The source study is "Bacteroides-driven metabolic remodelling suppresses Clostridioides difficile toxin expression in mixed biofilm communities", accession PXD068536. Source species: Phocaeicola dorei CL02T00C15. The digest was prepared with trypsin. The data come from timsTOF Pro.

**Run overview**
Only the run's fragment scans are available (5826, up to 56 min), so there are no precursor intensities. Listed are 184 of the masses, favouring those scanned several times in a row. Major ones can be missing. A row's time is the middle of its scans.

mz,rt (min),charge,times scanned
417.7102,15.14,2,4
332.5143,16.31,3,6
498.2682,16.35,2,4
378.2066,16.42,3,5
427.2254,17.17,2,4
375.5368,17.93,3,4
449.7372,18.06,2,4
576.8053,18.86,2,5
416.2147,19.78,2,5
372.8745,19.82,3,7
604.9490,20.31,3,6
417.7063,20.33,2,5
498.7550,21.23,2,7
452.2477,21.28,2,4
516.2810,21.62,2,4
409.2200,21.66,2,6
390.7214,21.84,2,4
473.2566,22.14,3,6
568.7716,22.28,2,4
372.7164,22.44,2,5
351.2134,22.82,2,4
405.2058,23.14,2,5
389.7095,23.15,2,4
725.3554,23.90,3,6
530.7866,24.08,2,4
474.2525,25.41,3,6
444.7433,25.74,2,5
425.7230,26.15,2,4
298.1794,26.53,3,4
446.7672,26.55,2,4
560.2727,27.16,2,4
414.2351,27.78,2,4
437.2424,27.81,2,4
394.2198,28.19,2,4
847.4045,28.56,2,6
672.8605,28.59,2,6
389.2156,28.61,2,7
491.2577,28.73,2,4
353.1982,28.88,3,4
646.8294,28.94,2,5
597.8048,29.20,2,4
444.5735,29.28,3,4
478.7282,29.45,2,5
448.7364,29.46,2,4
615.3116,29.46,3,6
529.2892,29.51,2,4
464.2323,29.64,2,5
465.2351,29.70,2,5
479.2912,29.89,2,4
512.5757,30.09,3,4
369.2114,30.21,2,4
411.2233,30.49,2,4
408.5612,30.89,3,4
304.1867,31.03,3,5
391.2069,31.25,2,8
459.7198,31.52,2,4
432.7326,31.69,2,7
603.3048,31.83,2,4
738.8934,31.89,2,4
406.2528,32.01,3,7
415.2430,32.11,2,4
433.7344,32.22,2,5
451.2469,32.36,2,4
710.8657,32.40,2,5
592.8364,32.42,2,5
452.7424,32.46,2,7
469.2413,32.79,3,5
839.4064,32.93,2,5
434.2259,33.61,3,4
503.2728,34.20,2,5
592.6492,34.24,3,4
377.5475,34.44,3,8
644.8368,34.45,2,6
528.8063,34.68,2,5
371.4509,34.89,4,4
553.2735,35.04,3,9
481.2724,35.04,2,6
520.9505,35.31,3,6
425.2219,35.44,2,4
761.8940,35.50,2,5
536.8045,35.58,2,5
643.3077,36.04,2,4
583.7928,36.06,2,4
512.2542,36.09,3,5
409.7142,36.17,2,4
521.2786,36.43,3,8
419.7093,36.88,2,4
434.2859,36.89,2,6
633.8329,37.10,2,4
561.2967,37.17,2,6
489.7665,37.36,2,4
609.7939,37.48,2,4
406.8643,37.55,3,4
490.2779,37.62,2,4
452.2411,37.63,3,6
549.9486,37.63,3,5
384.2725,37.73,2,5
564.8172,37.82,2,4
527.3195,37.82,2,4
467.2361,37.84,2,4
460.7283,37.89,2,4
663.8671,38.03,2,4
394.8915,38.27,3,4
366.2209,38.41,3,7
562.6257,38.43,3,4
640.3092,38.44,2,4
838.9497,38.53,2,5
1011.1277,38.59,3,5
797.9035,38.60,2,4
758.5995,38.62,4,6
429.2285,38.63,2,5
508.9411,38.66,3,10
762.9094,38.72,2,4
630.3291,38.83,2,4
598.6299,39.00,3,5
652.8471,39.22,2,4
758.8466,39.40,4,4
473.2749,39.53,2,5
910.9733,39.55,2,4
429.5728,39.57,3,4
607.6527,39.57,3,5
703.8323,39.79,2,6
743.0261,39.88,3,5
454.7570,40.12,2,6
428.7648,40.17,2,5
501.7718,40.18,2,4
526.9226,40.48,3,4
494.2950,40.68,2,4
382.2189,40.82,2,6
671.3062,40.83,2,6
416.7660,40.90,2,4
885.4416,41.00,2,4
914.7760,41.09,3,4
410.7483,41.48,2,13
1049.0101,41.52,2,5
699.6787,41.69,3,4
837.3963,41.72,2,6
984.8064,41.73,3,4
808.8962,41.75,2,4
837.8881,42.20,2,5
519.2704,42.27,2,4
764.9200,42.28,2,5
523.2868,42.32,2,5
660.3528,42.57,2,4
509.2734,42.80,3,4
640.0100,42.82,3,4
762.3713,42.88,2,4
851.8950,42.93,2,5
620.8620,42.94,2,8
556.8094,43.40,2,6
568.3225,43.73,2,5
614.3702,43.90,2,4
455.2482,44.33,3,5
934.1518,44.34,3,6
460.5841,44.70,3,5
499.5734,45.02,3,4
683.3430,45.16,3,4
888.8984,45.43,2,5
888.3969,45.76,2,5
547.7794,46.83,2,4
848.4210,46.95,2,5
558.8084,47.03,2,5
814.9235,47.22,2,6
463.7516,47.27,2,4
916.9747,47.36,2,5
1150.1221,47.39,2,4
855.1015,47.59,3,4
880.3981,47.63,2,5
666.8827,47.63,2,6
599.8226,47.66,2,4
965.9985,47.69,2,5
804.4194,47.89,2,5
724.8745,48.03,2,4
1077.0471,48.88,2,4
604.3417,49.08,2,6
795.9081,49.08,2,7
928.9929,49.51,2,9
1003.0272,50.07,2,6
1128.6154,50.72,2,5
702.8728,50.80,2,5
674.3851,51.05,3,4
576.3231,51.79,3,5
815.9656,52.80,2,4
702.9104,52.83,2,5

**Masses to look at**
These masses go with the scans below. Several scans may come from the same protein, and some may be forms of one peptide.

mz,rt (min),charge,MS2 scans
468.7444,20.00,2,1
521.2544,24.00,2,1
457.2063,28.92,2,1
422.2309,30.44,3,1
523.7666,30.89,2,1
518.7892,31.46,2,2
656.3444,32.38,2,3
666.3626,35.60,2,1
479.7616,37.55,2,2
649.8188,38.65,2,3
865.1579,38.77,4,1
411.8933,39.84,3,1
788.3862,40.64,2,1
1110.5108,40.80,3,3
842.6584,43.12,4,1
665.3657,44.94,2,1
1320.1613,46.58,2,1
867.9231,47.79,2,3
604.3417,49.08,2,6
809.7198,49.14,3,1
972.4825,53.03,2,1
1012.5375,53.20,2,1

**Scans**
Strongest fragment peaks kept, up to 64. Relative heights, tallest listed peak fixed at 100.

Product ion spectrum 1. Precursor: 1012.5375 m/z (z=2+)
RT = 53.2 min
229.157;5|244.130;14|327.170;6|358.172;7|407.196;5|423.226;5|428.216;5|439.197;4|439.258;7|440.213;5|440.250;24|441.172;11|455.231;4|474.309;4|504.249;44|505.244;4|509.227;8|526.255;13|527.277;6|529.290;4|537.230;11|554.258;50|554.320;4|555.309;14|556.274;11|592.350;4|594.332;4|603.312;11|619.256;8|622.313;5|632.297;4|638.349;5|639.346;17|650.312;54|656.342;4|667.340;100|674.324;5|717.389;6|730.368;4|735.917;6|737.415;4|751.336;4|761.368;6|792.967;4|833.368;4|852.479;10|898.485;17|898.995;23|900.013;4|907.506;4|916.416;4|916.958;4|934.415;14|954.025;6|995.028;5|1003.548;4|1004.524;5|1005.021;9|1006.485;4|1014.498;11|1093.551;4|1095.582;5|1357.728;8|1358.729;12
Proposed sequence: GGNPDILPEITSLDQSVLR - 0.90
From: RagB/SusD family nutrient uptake outer membrane protein (E1I98_22265, A0A4R4GBG2)
Fragment ions: y4 = 474.309; y6 = 717.389; y12 = 1357.728; y13^2+ = 735.917; y16^2+ = 898.485; b5 = 441.172; b6 = 554.258; b7 = 667.340; b6-NH3 = 537.230; b7-NH3 = 650.312; a7 = 639.346; prec-H2O^2+ = 1003.548; int(PDIL) = 439.258; int(NPDI) = 440.213; y16^2+ iso1 = 898.995; y12 iso1 = 1358.729

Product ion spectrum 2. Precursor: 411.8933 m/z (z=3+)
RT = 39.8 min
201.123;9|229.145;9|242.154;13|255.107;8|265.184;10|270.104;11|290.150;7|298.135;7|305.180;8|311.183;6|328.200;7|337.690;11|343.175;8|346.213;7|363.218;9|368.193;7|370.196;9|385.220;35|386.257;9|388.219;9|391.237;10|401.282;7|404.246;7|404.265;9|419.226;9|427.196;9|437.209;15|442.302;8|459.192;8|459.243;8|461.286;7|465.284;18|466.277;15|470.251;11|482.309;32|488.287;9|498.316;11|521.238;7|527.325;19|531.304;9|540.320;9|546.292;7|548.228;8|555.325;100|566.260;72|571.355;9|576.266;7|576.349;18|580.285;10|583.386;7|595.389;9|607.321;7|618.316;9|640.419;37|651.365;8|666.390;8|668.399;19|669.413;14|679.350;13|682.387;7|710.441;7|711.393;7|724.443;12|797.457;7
Proposed sequence: RVELGLEFDR - 0.99
From: RagB/SusD family nutrient uptake outer membrane protein (E1I98_22265, A0A4R4GBG2)
Fragment ions: y2 = 290.150; y3 = 437.209; y4 = 566.260; y5 = 679.350; b3 = 385.220; b5 = 555.325; b6 = 668.399; b7 = 797.457; b3-NH3 = 368.193; a6 = 640.419

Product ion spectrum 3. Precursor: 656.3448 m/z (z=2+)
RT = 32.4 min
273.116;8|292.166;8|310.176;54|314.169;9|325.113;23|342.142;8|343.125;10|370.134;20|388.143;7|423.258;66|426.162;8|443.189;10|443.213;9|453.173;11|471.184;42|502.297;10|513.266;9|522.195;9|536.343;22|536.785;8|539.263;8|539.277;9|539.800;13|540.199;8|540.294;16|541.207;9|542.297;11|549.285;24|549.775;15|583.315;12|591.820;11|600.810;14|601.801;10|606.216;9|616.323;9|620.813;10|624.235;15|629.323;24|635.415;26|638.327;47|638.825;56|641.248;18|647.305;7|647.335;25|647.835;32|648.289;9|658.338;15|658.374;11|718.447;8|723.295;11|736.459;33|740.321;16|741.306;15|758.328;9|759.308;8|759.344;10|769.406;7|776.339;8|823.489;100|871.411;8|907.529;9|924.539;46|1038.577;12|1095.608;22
Proposed sequence: ESGNTSTVIIYK - 0.99
From: Cell surface protein (E1I98_20405, A0A4R4GDQ8)
Fragment ions: y2 = 310.176; y3 = 423.258; y4 = 536.343; y5 = 635.415; y6 = 736.459; y7 = 823.489; y8 = 924.539; y9 = 1038.577; y10 = 1095.608; y11^2+ = 591.820; b4 = 388.143; b8 = 776.339; y2-H2O = 292.166; y6-H2O = 718.447; b4-H2O = 370.134; b5-H2O = 471.184; b8-H2O = 758.328; b8-NH3 = 759.308; b9-H2O = 871.411; prec-H2O^2+ = 647.335; prec-NH3^2+ = 647.835

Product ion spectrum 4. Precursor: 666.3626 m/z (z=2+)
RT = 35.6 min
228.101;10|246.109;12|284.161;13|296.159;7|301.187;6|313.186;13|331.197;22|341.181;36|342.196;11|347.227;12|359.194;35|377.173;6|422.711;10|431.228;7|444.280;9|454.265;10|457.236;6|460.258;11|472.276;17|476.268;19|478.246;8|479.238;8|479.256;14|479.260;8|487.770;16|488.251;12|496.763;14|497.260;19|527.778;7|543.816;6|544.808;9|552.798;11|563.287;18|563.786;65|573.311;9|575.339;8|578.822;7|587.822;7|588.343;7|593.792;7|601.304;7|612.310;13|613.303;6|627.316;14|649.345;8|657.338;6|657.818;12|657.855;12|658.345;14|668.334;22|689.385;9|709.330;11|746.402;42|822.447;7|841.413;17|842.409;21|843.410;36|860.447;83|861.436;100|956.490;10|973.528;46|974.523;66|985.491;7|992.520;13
Proposed sequence: GTSIINGNVELSK - 0.99
From: Cell surface protein (E1I98_20405, A0A4R4GDQ8)
Fragment ions: y3 = 347.227; y4 = 476.268; y5 = 575.339; y6 = 689.385; y7 = 746.402; y8 = 860.447; y9 = 973.528; y10^2+ = 543.816; b3 = 246.109; b4 = 359.194; b5 = 472.276; b10 = 985.491; y8-NH3 = 843.410; b3-H2O = 228.101; b4-H2O = 341.181; b5-H2O = 454.265; a4 = 331.197; a5 = 444.280; prec-NH3^2+ = 657.855

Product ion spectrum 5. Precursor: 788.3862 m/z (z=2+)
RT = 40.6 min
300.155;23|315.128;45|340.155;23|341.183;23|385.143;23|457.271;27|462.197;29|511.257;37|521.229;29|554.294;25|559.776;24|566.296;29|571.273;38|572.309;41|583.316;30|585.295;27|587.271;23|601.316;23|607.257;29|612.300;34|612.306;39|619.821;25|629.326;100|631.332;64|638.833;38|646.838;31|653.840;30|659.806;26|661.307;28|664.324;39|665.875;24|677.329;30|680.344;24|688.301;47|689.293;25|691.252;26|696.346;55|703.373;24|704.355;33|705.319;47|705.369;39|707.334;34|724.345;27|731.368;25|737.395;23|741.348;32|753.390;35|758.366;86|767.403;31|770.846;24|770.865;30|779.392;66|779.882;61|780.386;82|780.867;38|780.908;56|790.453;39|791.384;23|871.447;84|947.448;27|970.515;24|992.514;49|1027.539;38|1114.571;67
Proposed sequence: NAEFSGVLEGDNPVK - 0.99
From: Cell surface protein (E1I98_20405, A0A4R4GDQ8)
Fragment ions: y4 = 457.271; y5 = 572.309; y6 = 629.326; y7 = 758.366; y8 = 871.447; y9 = 970.515; y10 = 1027.539; y11 = 1114.571; y12^2+ = 631.332; y14^2+ = 731.368; b3 = 315.128; b4 = 462.197; b7 = 705.319; b9 = 947.448; y5-H2O = 554.294; y6-NH3 = 612.300; y7-NH3 = 741.348; b7-NH3 = 688.301; prec-H2O^2+ = 779.392; prec-NH3^2+ = 779.882; int(LEG) = 300.155; prec-NH3^2+ iso1 = 780.386

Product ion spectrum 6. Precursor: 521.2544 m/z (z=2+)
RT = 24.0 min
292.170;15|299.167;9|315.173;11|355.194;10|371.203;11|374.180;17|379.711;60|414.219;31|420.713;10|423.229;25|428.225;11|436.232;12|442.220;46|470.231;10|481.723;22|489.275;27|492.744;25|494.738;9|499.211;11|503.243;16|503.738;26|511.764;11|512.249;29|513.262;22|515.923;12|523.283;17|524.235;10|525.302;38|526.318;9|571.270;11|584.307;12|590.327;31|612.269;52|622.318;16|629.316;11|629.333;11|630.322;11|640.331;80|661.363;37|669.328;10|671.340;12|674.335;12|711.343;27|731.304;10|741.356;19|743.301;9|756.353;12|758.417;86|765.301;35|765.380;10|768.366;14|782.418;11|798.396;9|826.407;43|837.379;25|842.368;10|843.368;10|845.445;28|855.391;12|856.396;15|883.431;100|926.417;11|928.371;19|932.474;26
Proposed sequence: GTGWDSYKK - 0.99
From: Cell surface protein (E1I98_20405, A0A4R4GDQ8)
Fragment ions: y4 = 525.302; y5 = 640.331; y6 = 826.407; y7 = 883.431; y7^2+ = 442.220; y8^2+ = 492.744; y5-H2O = 622.318; prec-H2O^2+ = 512.249

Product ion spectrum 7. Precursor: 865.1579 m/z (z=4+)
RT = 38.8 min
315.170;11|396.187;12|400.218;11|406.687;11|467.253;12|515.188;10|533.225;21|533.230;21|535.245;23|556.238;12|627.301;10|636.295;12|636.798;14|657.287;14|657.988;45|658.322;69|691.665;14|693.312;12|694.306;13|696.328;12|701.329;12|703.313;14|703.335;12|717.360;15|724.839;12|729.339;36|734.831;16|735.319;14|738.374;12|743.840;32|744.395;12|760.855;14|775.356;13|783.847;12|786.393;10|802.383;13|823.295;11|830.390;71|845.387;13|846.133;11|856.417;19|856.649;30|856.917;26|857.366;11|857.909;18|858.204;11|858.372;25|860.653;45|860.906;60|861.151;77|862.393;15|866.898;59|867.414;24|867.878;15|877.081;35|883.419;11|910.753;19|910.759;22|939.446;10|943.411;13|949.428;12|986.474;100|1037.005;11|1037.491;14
Proposed sequence: KSDSDPVTPENTNTPYGESPVSQAEGAYFNKK - 0.60
From: RagB/SusD family nutrient uptake outer membrane protein (E1I98_22265, A0A4R4GBG2), if the peptide is right
Fragment ions: y16^2+ = 856.417; y18^2+ = 986.474; y18^3+ = 657.988; y19^2+ = 1037.005; y19^3+ = 691.665; b5 = 533.225; b7 = 729.339; b8 = 830.390; b12^2+ = 636.295; b13^2+ = 693.312; b14^2+ = 743.840; y8-NH3 = 939.446; b8-H2O^2+ = 406.687; b14-H2O^2+ = 734.831; b14-NH3^2+ = 735.319; b15-NH3^2+ = 783.847; prec-H2O^4+ = 860.653; prec-NH3^4+ = 860.906; int(PENTN) = 556.238; int(PENTNT) = 657.287; b12^2+ iso1 = 636.798; y18^3+ iso1 = 658.322; y16^2+ iso1 = 856.917; prec-NH3^4+ iso1 = 861.151

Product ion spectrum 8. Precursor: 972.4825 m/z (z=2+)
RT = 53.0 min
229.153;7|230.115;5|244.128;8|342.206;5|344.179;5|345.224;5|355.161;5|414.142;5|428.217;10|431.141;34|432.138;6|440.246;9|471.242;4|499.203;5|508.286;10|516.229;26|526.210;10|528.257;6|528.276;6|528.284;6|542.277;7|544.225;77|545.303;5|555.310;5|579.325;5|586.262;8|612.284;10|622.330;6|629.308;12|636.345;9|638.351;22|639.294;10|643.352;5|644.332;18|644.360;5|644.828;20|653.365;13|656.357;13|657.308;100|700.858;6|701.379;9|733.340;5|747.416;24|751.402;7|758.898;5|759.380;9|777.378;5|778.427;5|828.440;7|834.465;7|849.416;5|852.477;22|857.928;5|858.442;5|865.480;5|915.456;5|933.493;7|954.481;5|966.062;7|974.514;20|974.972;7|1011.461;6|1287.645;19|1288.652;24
Proposed sequence: DAEDLLPEQWPAAYLGR - 0.99
From: RagB/SusD family nutrient uptake outer membrane protein (E1I98_22265, A0A4R4GBG2)
Fragment ions: y3 = 345.224; y4 = 508.286; y5 = 579.325; y7 = 747.416; y8 = 933.493; y11 = 1287.645; y11^2+ = 644.332; b4 = 431.141; b5 = 544.225; b6 = 657.308; b9 = 1011.461; b5-H2O = 526.210; b6-H2O = 639.294; a5 = 516.229; int(PEQ) = 355.161; int(EDLL) = 471.242; y11^2+ iso1 = 644.828; y11 iso1 = 1288.652

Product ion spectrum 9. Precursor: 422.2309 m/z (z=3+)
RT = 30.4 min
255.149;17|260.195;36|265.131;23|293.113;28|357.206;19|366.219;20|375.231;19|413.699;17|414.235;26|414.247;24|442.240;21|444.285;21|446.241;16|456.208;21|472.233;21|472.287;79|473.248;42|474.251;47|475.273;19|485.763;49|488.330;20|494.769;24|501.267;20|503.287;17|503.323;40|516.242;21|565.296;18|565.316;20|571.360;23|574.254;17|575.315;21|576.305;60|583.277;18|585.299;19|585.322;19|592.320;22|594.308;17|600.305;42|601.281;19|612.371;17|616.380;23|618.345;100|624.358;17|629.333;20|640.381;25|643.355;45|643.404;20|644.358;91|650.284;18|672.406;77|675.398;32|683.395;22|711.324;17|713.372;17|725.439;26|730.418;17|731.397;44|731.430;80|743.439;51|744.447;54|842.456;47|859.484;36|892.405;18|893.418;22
Proposed sequence: IYEQIDKDLK - 0.99
From: RagB/SusD family nutrient uptake outer membrane protein (E1I98_22265, A0A4R4GBG2)
Fragment ions: y2 = 260.195; y3 = 375.231; y4 = 503.323; y5 = 618.345; y6 = 731.430; y6^2+ = 366.219; y7 = 859.484; y8^2+ = 494.769; y9^2+ = 576.305; y7-NH3 = 842.456; y8-H2O^2+ = 485.763; b4-H2O = 516.242; b5-H2O = 629.333

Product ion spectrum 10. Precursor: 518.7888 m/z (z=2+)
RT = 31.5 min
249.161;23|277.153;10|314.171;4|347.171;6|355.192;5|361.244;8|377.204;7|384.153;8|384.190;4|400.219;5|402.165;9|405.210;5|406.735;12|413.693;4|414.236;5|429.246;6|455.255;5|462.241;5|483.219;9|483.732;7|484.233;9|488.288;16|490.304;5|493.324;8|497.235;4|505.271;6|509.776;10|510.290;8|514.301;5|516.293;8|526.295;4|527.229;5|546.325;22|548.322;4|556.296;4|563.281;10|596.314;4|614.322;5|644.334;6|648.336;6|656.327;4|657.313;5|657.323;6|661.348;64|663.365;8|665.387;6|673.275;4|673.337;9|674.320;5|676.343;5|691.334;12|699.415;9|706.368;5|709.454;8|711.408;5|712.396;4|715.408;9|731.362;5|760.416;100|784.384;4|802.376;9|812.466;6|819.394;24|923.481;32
Proposed sequence: IYVDGGATLK - 0.99
From: Large ribosomal subunit protein uL22 (rplV, A0A076IZ53)
Fragment ions: y3 = 361.244; y6 = 546.325; y7 = 661.348; y8 = 760.416; y9 = 923.481; y9^2+ = 462.241; b2 = 277.153; a2 = 249.161; prec-H2O^2+ = 509.776

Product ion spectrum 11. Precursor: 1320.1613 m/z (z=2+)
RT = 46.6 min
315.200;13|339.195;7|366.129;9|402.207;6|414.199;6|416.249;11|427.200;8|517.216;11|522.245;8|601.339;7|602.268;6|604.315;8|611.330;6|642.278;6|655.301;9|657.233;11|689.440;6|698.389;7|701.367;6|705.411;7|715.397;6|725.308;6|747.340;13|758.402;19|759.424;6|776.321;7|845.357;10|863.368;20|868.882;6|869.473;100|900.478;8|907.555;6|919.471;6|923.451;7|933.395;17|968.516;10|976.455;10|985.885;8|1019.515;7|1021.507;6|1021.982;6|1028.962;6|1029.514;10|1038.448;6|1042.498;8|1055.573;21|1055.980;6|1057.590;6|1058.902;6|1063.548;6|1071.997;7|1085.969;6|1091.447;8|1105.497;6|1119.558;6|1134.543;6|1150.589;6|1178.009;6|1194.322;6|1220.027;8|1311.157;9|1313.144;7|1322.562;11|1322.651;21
Proposed sequence: EASTGASGNSAPENVLVSVPQLDTAPK - 0.60
From: Cell surface protein (E1I98_20405, A0A4R4GDQ8), if the peptide is right
Fragment ions: y3 = 315.200; y4 = 416.249; y8 = 869.473; y10 = 1055.573; b6 = 517.216; b11 = 933.395; prec-H2O^2+ = 1311.157

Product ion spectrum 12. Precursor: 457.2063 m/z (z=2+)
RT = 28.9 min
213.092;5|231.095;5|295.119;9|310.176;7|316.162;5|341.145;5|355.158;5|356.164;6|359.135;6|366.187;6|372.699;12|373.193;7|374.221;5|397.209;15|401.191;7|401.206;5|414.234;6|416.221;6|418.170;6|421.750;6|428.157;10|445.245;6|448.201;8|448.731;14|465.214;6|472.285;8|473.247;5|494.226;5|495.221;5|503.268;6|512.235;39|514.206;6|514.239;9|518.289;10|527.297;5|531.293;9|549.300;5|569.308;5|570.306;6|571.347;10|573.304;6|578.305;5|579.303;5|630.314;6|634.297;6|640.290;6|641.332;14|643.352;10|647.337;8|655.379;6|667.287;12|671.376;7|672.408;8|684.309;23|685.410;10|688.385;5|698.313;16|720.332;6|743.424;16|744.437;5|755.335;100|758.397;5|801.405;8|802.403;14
Relative to scan 6, this peptide measures about 128.10 Da lighter. Shifted by that mass: scan 6's y4 to 397.209 (y3 here), y5 to 512.235 (y4 here), y6 to 698.313 (y5 here), y7 to 755.335 (y6 here).
Proposed sequence: GTGWDSYK - 0.99
From: Cell surface protein (E1I98_20405, A0A4R4GDQ8)
Fragment ions: y2 = 310.176; y3 = 397.209; y4 = 512.235; y5 = 698.313; y6 = 755.335; y4-H2O = 494.226; y5-NH3^2+ = 341.145; prec-H2O^2+ = 448.201; int(GWD) = 359.135

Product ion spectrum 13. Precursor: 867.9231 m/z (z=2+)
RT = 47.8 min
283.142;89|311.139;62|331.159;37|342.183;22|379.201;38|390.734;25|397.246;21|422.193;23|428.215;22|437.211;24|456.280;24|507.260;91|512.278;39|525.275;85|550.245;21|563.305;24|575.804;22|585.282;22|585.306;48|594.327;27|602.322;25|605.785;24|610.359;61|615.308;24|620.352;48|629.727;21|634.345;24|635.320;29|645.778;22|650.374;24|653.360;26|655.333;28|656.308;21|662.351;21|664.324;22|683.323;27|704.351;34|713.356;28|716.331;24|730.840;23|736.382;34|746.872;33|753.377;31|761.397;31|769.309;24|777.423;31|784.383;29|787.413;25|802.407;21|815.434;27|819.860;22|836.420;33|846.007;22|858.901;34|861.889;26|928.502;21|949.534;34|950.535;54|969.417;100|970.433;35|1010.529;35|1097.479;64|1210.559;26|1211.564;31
Proposed sequence: FYITIQSLDSDGM[+15.9949]TK - 0.90
From: Dihydroorotase catalytic domain-containing protein (F2Y44_21580, A0A6L3ILJ6)
Fragment ions: y7 = 769.309; y9 = 969.417; y10 = 1097.479; y11 = 1210.559; y11^2+ = 605.785; y12^2+ = 656.308; b2 = 311.139; b4 = 525.275; b4-H2O = 507.260; b5-H2O = 620.352; b7-NH3 = 836.420; a2 = 283.142; prec-H2O^2+ = 858.901; int(ITIQ) = 456.280; y11 iso1 = 1211.564

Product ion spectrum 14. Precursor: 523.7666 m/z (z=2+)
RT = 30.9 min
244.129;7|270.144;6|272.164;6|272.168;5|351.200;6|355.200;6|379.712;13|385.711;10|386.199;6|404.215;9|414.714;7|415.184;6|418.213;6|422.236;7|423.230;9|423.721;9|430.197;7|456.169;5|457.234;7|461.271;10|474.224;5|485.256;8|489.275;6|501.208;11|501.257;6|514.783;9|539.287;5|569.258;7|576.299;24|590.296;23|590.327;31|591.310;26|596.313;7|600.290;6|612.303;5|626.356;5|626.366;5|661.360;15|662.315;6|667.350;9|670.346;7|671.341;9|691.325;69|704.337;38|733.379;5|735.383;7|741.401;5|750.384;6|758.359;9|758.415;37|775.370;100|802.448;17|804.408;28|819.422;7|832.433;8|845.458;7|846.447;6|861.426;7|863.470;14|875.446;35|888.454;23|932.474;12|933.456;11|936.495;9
Proposed sequence: SAIANWEQK - 0.99
From: Large ribosomal subunit protein uL22 (rplV, A0A076IZ53)
Fragment ions: y3 = 404.215; y4 = 590.296; y5 = 704.337; y6 = 775.370; y7 = 888.454; b3 = 272.164; b5 = 457.234; y3-H2O = 386.199; y6-NH3 = 758.359; int(ANWE) = 501.208
Probably co-isolated: GLALDDATAAK [z=2] - y5 = 461.271; y6 = 576.299; y7 = 691.325; y8 = 804.408; y9 = 875.446

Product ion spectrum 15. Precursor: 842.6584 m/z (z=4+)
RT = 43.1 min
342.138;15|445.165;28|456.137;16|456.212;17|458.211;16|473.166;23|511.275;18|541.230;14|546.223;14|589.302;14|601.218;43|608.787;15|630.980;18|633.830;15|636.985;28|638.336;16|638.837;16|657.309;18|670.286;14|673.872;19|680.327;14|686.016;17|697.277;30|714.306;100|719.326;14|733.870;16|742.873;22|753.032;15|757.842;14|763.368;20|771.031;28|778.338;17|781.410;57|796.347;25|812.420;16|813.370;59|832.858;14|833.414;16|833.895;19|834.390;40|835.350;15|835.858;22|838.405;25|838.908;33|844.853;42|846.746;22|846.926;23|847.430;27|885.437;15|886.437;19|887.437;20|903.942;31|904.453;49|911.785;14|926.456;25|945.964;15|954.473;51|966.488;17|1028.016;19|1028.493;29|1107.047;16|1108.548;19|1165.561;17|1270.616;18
Proposed sequence: NDDGAQLVINDGTFTNMSQATVQNHHVAEIK - 0.90
From: Cell surface protein (E1I98_20405, A0A4R4GDQ8)
Fragment ions: y11^2+ = 638.336; y12^2+ = 673.872; y14^2+ = 781.410; y15^2+ = 846.926; y16^2+ = 903.942; y17^2+ = 954.473; y18^2+ = 1028.016; y20^2+ = 1107.047; y24^3+ = 885.437; b5 = 473.166; b6 = 601.218; b7 = 714.306; b8 = 813.370; b9 = 926.456; y17-NH3^2+ = 945.964; b5-NH3 = 456.137; b7-NH3 = 697.277; b8-NH3 = 796.347; a5 = 445.165; prec-NH3^4+ = 838.405; y11^2+ iso1 = 638.837; y15^2+ iso1 = 847.430

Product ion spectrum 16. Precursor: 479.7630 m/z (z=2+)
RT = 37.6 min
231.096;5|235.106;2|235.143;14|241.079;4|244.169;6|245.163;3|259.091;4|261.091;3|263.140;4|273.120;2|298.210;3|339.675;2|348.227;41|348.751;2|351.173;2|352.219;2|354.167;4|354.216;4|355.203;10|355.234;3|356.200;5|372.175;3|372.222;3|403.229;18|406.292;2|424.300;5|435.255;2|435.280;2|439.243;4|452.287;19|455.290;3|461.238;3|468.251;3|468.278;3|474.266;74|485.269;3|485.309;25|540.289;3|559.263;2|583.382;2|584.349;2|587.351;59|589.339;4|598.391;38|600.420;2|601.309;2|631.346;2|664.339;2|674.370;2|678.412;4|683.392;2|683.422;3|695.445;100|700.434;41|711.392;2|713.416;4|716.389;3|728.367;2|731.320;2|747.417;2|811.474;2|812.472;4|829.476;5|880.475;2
Proposed sequence: EELLAIDR - 0.99
From: Uncharacterized protein (CE91St7_18900, A0A076IU87)
Fragment ions: y3 = 403.229; y4 = 474.266; y5 = 587.351; y6 = 700.434; y7 = 829.476; b2 = 259.091; b3 = 372.175; y2-NH3 = 273.120; b2-H2O = 241.079; b3-H2O = 354.167; a2 = 231.096; int(LLA) = 298.210

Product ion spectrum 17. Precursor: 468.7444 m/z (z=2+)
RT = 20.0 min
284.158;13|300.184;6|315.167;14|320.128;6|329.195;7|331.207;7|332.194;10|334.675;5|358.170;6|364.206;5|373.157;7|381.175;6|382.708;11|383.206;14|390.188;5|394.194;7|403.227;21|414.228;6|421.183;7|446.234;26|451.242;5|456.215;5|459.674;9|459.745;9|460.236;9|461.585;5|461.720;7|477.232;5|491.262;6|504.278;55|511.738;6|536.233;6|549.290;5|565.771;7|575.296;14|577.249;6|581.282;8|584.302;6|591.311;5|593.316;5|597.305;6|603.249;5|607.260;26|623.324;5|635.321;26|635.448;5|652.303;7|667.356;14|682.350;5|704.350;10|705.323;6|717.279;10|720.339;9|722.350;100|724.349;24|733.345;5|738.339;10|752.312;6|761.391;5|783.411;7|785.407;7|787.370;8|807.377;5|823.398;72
Proposed sequence: LTSMTAQGK - 0.99
From: Cell surface protein (E1I98_20405, A0A4R4GDQ8)
Fragment ions: y3 = 332.194; y4 = 403.227; y5 = 504.278; y6 = 635.321; y7 = 722.350; y8 = 823.398; b7 = 733.345; y3-NH3 = 315.167; y7-H2O = 704.350; y7-NH3 = 705.323; b3-H2O = 284.158; prec-H2O^2+ = 459.745; prec-NH3^2+ = 460.236; int(TSM) = 320.128; int(TAQG) = 358.170

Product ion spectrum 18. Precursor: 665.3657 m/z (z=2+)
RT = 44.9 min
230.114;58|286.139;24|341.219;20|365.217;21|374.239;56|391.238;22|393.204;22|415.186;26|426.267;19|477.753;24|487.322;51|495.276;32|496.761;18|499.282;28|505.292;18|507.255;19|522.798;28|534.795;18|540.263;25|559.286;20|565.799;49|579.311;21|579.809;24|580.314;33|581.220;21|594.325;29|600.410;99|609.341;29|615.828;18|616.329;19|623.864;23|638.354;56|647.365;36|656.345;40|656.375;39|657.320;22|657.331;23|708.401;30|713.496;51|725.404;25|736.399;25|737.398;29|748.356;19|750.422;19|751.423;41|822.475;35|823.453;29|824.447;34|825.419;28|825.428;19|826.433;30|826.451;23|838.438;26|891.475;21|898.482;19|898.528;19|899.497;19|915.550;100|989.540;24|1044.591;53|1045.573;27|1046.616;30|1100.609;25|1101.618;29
Proposed sequence: unknown
Part of the spectrum fits: EGVENSILINIK [z=2] - b3 = 286.139; y3 = 374.239; y4 = 487.322; y5 = 600.410; y6 = 713.496

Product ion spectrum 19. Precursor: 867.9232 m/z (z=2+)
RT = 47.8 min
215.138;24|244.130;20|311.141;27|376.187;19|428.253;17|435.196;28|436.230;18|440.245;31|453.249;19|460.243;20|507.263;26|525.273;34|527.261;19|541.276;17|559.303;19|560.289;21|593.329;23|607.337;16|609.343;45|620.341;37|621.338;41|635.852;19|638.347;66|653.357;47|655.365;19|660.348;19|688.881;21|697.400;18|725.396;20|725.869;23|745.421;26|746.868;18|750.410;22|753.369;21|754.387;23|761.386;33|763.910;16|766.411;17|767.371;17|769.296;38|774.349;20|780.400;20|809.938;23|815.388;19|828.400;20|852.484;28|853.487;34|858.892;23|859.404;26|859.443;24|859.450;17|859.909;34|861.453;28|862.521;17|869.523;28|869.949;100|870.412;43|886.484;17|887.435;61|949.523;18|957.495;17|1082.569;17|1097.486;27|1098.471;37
Same precursor as scan 13 and at about the same time. The peaks in common include that scan's b2, b4, y7 and y10.
Proposed sequence: FYITIQSLDSDGM[+15.9949]TK - 0.90
From: Dihydroorotase catalytic domain-containing protein (F2Y44_21580, A0A6L3ILJ6)
Fragment ions: y7 = 769.296; y10 = 1097.486; b2 = 311.141; b4 = 525.273; b5 = 638.347; b6 = 766.411; y4-NH3 = 435.196; b4-H2O = 507.263; b5-H2O = 620.341; prec-NH3^2+ = 859.404; prec-NH3^2+ iso1 = 859.909

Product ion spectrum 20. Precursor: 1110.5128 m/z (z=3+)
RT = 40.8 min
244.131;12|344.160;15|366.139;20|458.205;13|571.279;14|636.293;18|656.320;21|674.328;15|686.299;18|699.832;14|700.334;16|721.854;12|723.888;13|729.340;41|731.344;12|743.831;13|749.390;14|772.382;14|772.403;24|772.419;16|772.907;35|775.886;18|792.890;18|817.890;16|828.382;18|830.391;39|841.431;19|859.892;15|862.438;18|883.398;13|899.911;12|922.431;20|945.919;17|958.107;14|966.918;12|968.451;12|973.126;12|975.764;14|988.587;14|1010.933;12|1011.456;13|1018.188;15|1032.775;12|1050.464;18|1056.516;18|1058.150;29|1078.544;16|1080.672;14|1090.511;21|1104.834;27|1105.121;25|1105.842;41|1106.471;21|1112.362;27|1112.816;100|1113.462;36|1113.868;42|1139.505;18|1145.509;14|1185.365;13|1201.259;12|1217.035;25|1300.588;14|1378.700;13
Proposed sequence: KSDSDPVTPENTNTPYGESPVSQAEGAYFNK - 0.60
From: RagB/SusD family nutrient uptake outer membrane protein (E1I98_22265, A0A4R4GBG2), if the peptide is right
Fragment ions: y4 = 571.279; y7 = 828.382; y17^2+ = 922.431; b7 = 729.340; b8 = 830.391; b12^2+ = 636.293; b14^2+ = 743.831; b18^2+ = 966.918; y2-NH3 = 244.131; b20-NH3^2+ = 1050.464; prec-NH3^3+ = 1104.834

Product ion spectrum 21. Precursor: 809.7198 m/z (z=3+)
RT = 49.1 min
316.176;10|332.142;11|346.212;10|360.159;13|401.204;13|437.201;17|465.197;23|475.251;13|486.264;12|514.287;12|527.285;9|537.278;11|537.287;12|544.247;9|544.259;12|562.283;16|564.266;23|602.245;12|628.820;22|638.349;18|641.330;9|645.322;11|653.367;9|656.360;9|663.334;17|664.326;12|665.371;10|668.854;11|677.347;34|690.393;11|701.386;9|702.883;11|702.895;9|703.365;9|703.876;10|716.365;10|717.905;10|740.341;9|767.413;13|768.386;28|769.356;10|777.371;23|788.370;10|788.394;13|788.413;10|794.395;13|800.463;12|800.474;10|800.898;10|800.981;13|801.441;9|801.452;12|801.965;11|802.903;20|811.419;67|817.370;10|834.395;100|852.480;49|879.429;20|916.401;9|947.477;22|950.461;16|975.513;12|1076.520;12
Proposed sequence: YSDVVLMAAESANELGNTSEAQK - 0.99
From: RagB/SusD family nutrient uptake outer membrane protein (E1I98_22265, A0A4R4GBG2)
Fragment ions: y3 = 346.212; y4 = 475.251; y5 = 562.283; y6 = 663.334; y7 = 777.371; y8 = 834.395; y9 = 947.477; y10 = 1076.520; b4 = 465.197; b5 = 564.266; b6 = 677.347; b8 = 879.429; b9 = 950.461; y6-H2O = 645.322; y8-NH3 = 817.370; a4 = 437.201; int(SDVV) = 401.204

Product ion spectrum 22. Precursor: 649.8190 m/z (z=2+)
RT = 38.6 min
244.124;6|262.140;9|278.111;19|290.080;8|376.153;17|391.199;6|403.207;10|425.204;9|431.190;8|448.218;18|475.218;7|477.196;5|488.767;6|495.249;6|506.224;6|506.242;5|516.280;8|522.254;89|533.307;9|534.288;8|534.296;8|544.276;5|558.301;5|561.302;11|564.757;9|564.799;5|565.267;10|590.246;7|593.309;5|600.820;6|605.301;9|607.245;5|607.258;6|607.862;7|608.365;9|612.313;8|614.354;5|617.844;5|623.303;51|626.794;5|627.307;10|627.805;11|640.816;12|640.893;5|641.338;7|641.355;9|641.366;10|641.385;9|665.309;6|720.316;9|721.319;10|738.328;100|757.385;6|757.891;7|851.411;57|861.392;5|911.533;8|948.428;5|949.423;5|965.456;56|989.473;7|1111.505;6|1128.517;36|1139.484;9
Proposed sequence: GIYNLDTPYDK - 0.99
From: RagB/SusD family nutrient uptake outer membrane protein (E1I98_22265, A0A4R4GBG2)
Fragment ions: y2 = 262.140; y3 = 425.204; y4 = 522.254; y5 = 623.303; y6 = 738.328; y7 = 851.411; y8 = 965.456; y9 = 1128.517; y9^2+ = 564.757; b4 = 448.218; b5 = 561.302; y6-H2O = 720.316; y8-NH3 = 948.428; b4-NH3 = 431.190; b5-NH3 = 544.276; a5 = 533.307; prec-H2O^2+ = 640.816; int(YN) = 278.111; int(IYN) = 391.199; int(DTPY) = 477.196; int(YNLD) = 506.224; y8-NH3 iso1 = 949.423

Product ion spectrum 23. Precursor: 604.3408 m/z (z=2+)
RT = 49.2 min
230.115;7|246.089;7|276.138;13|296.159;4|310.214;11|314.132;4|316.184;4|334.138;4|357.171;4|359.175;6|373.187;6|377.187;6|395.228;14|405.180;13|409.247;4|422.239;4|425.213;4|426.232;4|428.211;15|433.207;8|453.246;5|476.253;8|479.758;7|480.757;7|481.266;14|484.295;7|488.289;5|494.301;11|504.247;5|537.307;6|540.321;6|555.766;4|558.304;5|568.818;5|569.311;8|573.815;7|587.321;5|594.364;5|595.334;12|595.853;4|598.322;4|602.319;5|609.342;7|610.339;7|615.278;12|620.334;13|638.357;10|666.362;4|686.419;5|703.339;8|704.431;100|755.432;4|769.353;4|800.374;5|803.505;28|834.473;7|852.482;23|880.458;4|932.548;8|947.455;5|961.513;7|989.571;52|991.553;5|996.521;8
Proposed sequence: AFGEVPLVTFK - 0.99
From: RagB/SusD family nutrient uptake outer membrane protein (E1I98_22265, A0A4R4GBG2)
Fragment ions: y3 = 395.228; y4 = 494.301; y6 = 704.431; y7 = 803.505; y8 = 932.548; y9 = 989.571; y10^2+ = 568.818; b3 = 276.138; b4 = 405.180; b5 = 504.247; y6-H2O = 686.419; a5 = 476.253; prec-H2O^2+ = 595.334; int(VPL) = 310.214; int(FGE) = 334.138; int(FGEV) = 433.207

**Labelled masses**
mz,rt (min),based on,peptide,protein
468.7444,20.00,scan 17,LTSMTAQGK,Cell surface protein (A0A4R4GDQ8)
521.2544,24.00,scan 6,GTGWDSYKK,Cell surface protein (A0A4R4GDQ8)
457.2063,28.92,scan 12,GTGWDSYK,Cell surface protein (A0A4R4GDQ8)
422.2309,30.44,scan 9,IYEQIDKDLK,RagB/SusD family nutrient uptake outer membrane protein (A0A4R4GBG2)
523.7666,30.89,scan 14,SAIANWEQK,rplV
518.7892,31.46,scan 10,IYVDGGATLK,rplV
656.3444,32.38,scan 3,ESGNTSTVIIYK,Cell surface protein (A0A4R4GDQ8)
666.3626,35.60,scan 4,GTSIINGNVELSK,Cell surface protein (A0A4R4GDQ8)
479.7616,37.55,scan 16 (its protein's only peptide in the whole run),EELLAIDR,Uncharacterized protein (A0A076IU87) (rests on one peptide)
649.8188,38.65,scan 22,GIYNLDTPYDK,RagB/SusD family nutrient uptake outer membrane protein (A0A4R4GBG2)
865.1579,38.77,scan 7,KSDSDPVTPENTNTPYGESPVSQAEGAYFNKK (uncertain),"RagB/SusD family nutrient uptake outer membrane protein (A0A4R4GBG2), if the peptide is right"
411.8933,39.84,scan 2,RVELGLEFDR,RagB/SusD family nutrient uptake outer membrane protein (A0A4R4GBG2)
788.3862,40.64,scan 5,NAEFSGVLEGDNPVK,Cell surface protein (A0A4R4GDQ8)
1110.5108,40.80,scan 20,KSDSDPVTPENTNTPYGESPVSQAEGAYFNK (uncertain),"RagB/SusD family nutrient uptake outer membrane protein (A0A4R4GBG2), if the peptide is right"
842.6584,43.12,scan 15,NDDGAQLVINDGTFTNMSQATVQNHHVAEIK,Cell surface protein (A0A4R4GDQ8)
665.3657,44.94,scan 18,unlabelled,-
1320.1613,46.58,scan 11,EASTGASGNSAPENVLVSVPQLDTAPK (uncertain),"Cell surface protein (A0A4R4GDQ8), if the peptide is right"
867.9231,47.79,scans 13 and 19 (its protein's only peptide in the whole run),FYITIQSLDSDGM[+15.9949]TK,Dihydroorotase catalytic domain-containing protein (A0A6L3ILJ6) (rests on one peptide)
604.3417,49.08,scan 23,AFGEVPLVTFK,RagB/SusD family nutrient uptake outer membrane protein (A0A4R4GBG2)
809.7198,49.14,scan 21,YSDVVLMAAESANELGNTSEAQK,RagB/SusD family nutrient uptake outer membrane protein (A0A4R4GBG2)
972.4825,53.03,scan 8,DAEDLLPEQWPAAYLGR,RagB/SusD family nutrient uptake outer membrane protein (A0A4R4GBG2)
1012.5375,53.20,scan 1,GGNPDILPEITSLDQSVLR,RagB/SusD family nutrient uptake outer membrane protein (A0A4R4GBG2)

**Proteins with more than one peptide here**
- Scans 1, 2, 8, 9, 21, 22 and 23: 7 peptides of RagB/SusD family nutrient uptake outer membrane protein (E1I98_22265, A0A4R4GBG2). These scans cover residues 157-167, 184-210, 244-254, 389-411, 422-440 and 448-457 of its 507 residues. Scans 7 and 20 may belong here too.
- Scans 3, 4, 5, 6, 12, 15 and 17: 7 peptides of Cell surface protein (E1I98_20405, A0A4R4GDQ8). These scans cover residues 87-101, 176-184, 436-447, 644-674, 879-891 and 935-943 of its 943 residues. Scan 11 may belong here too.
- Scans 10 and 14: 2 peptides of Large ribosomal subunit protein uL22 (rplV, A0A076IZ53). These scans cover residues 70-78 and 93-102 of its 136 residues.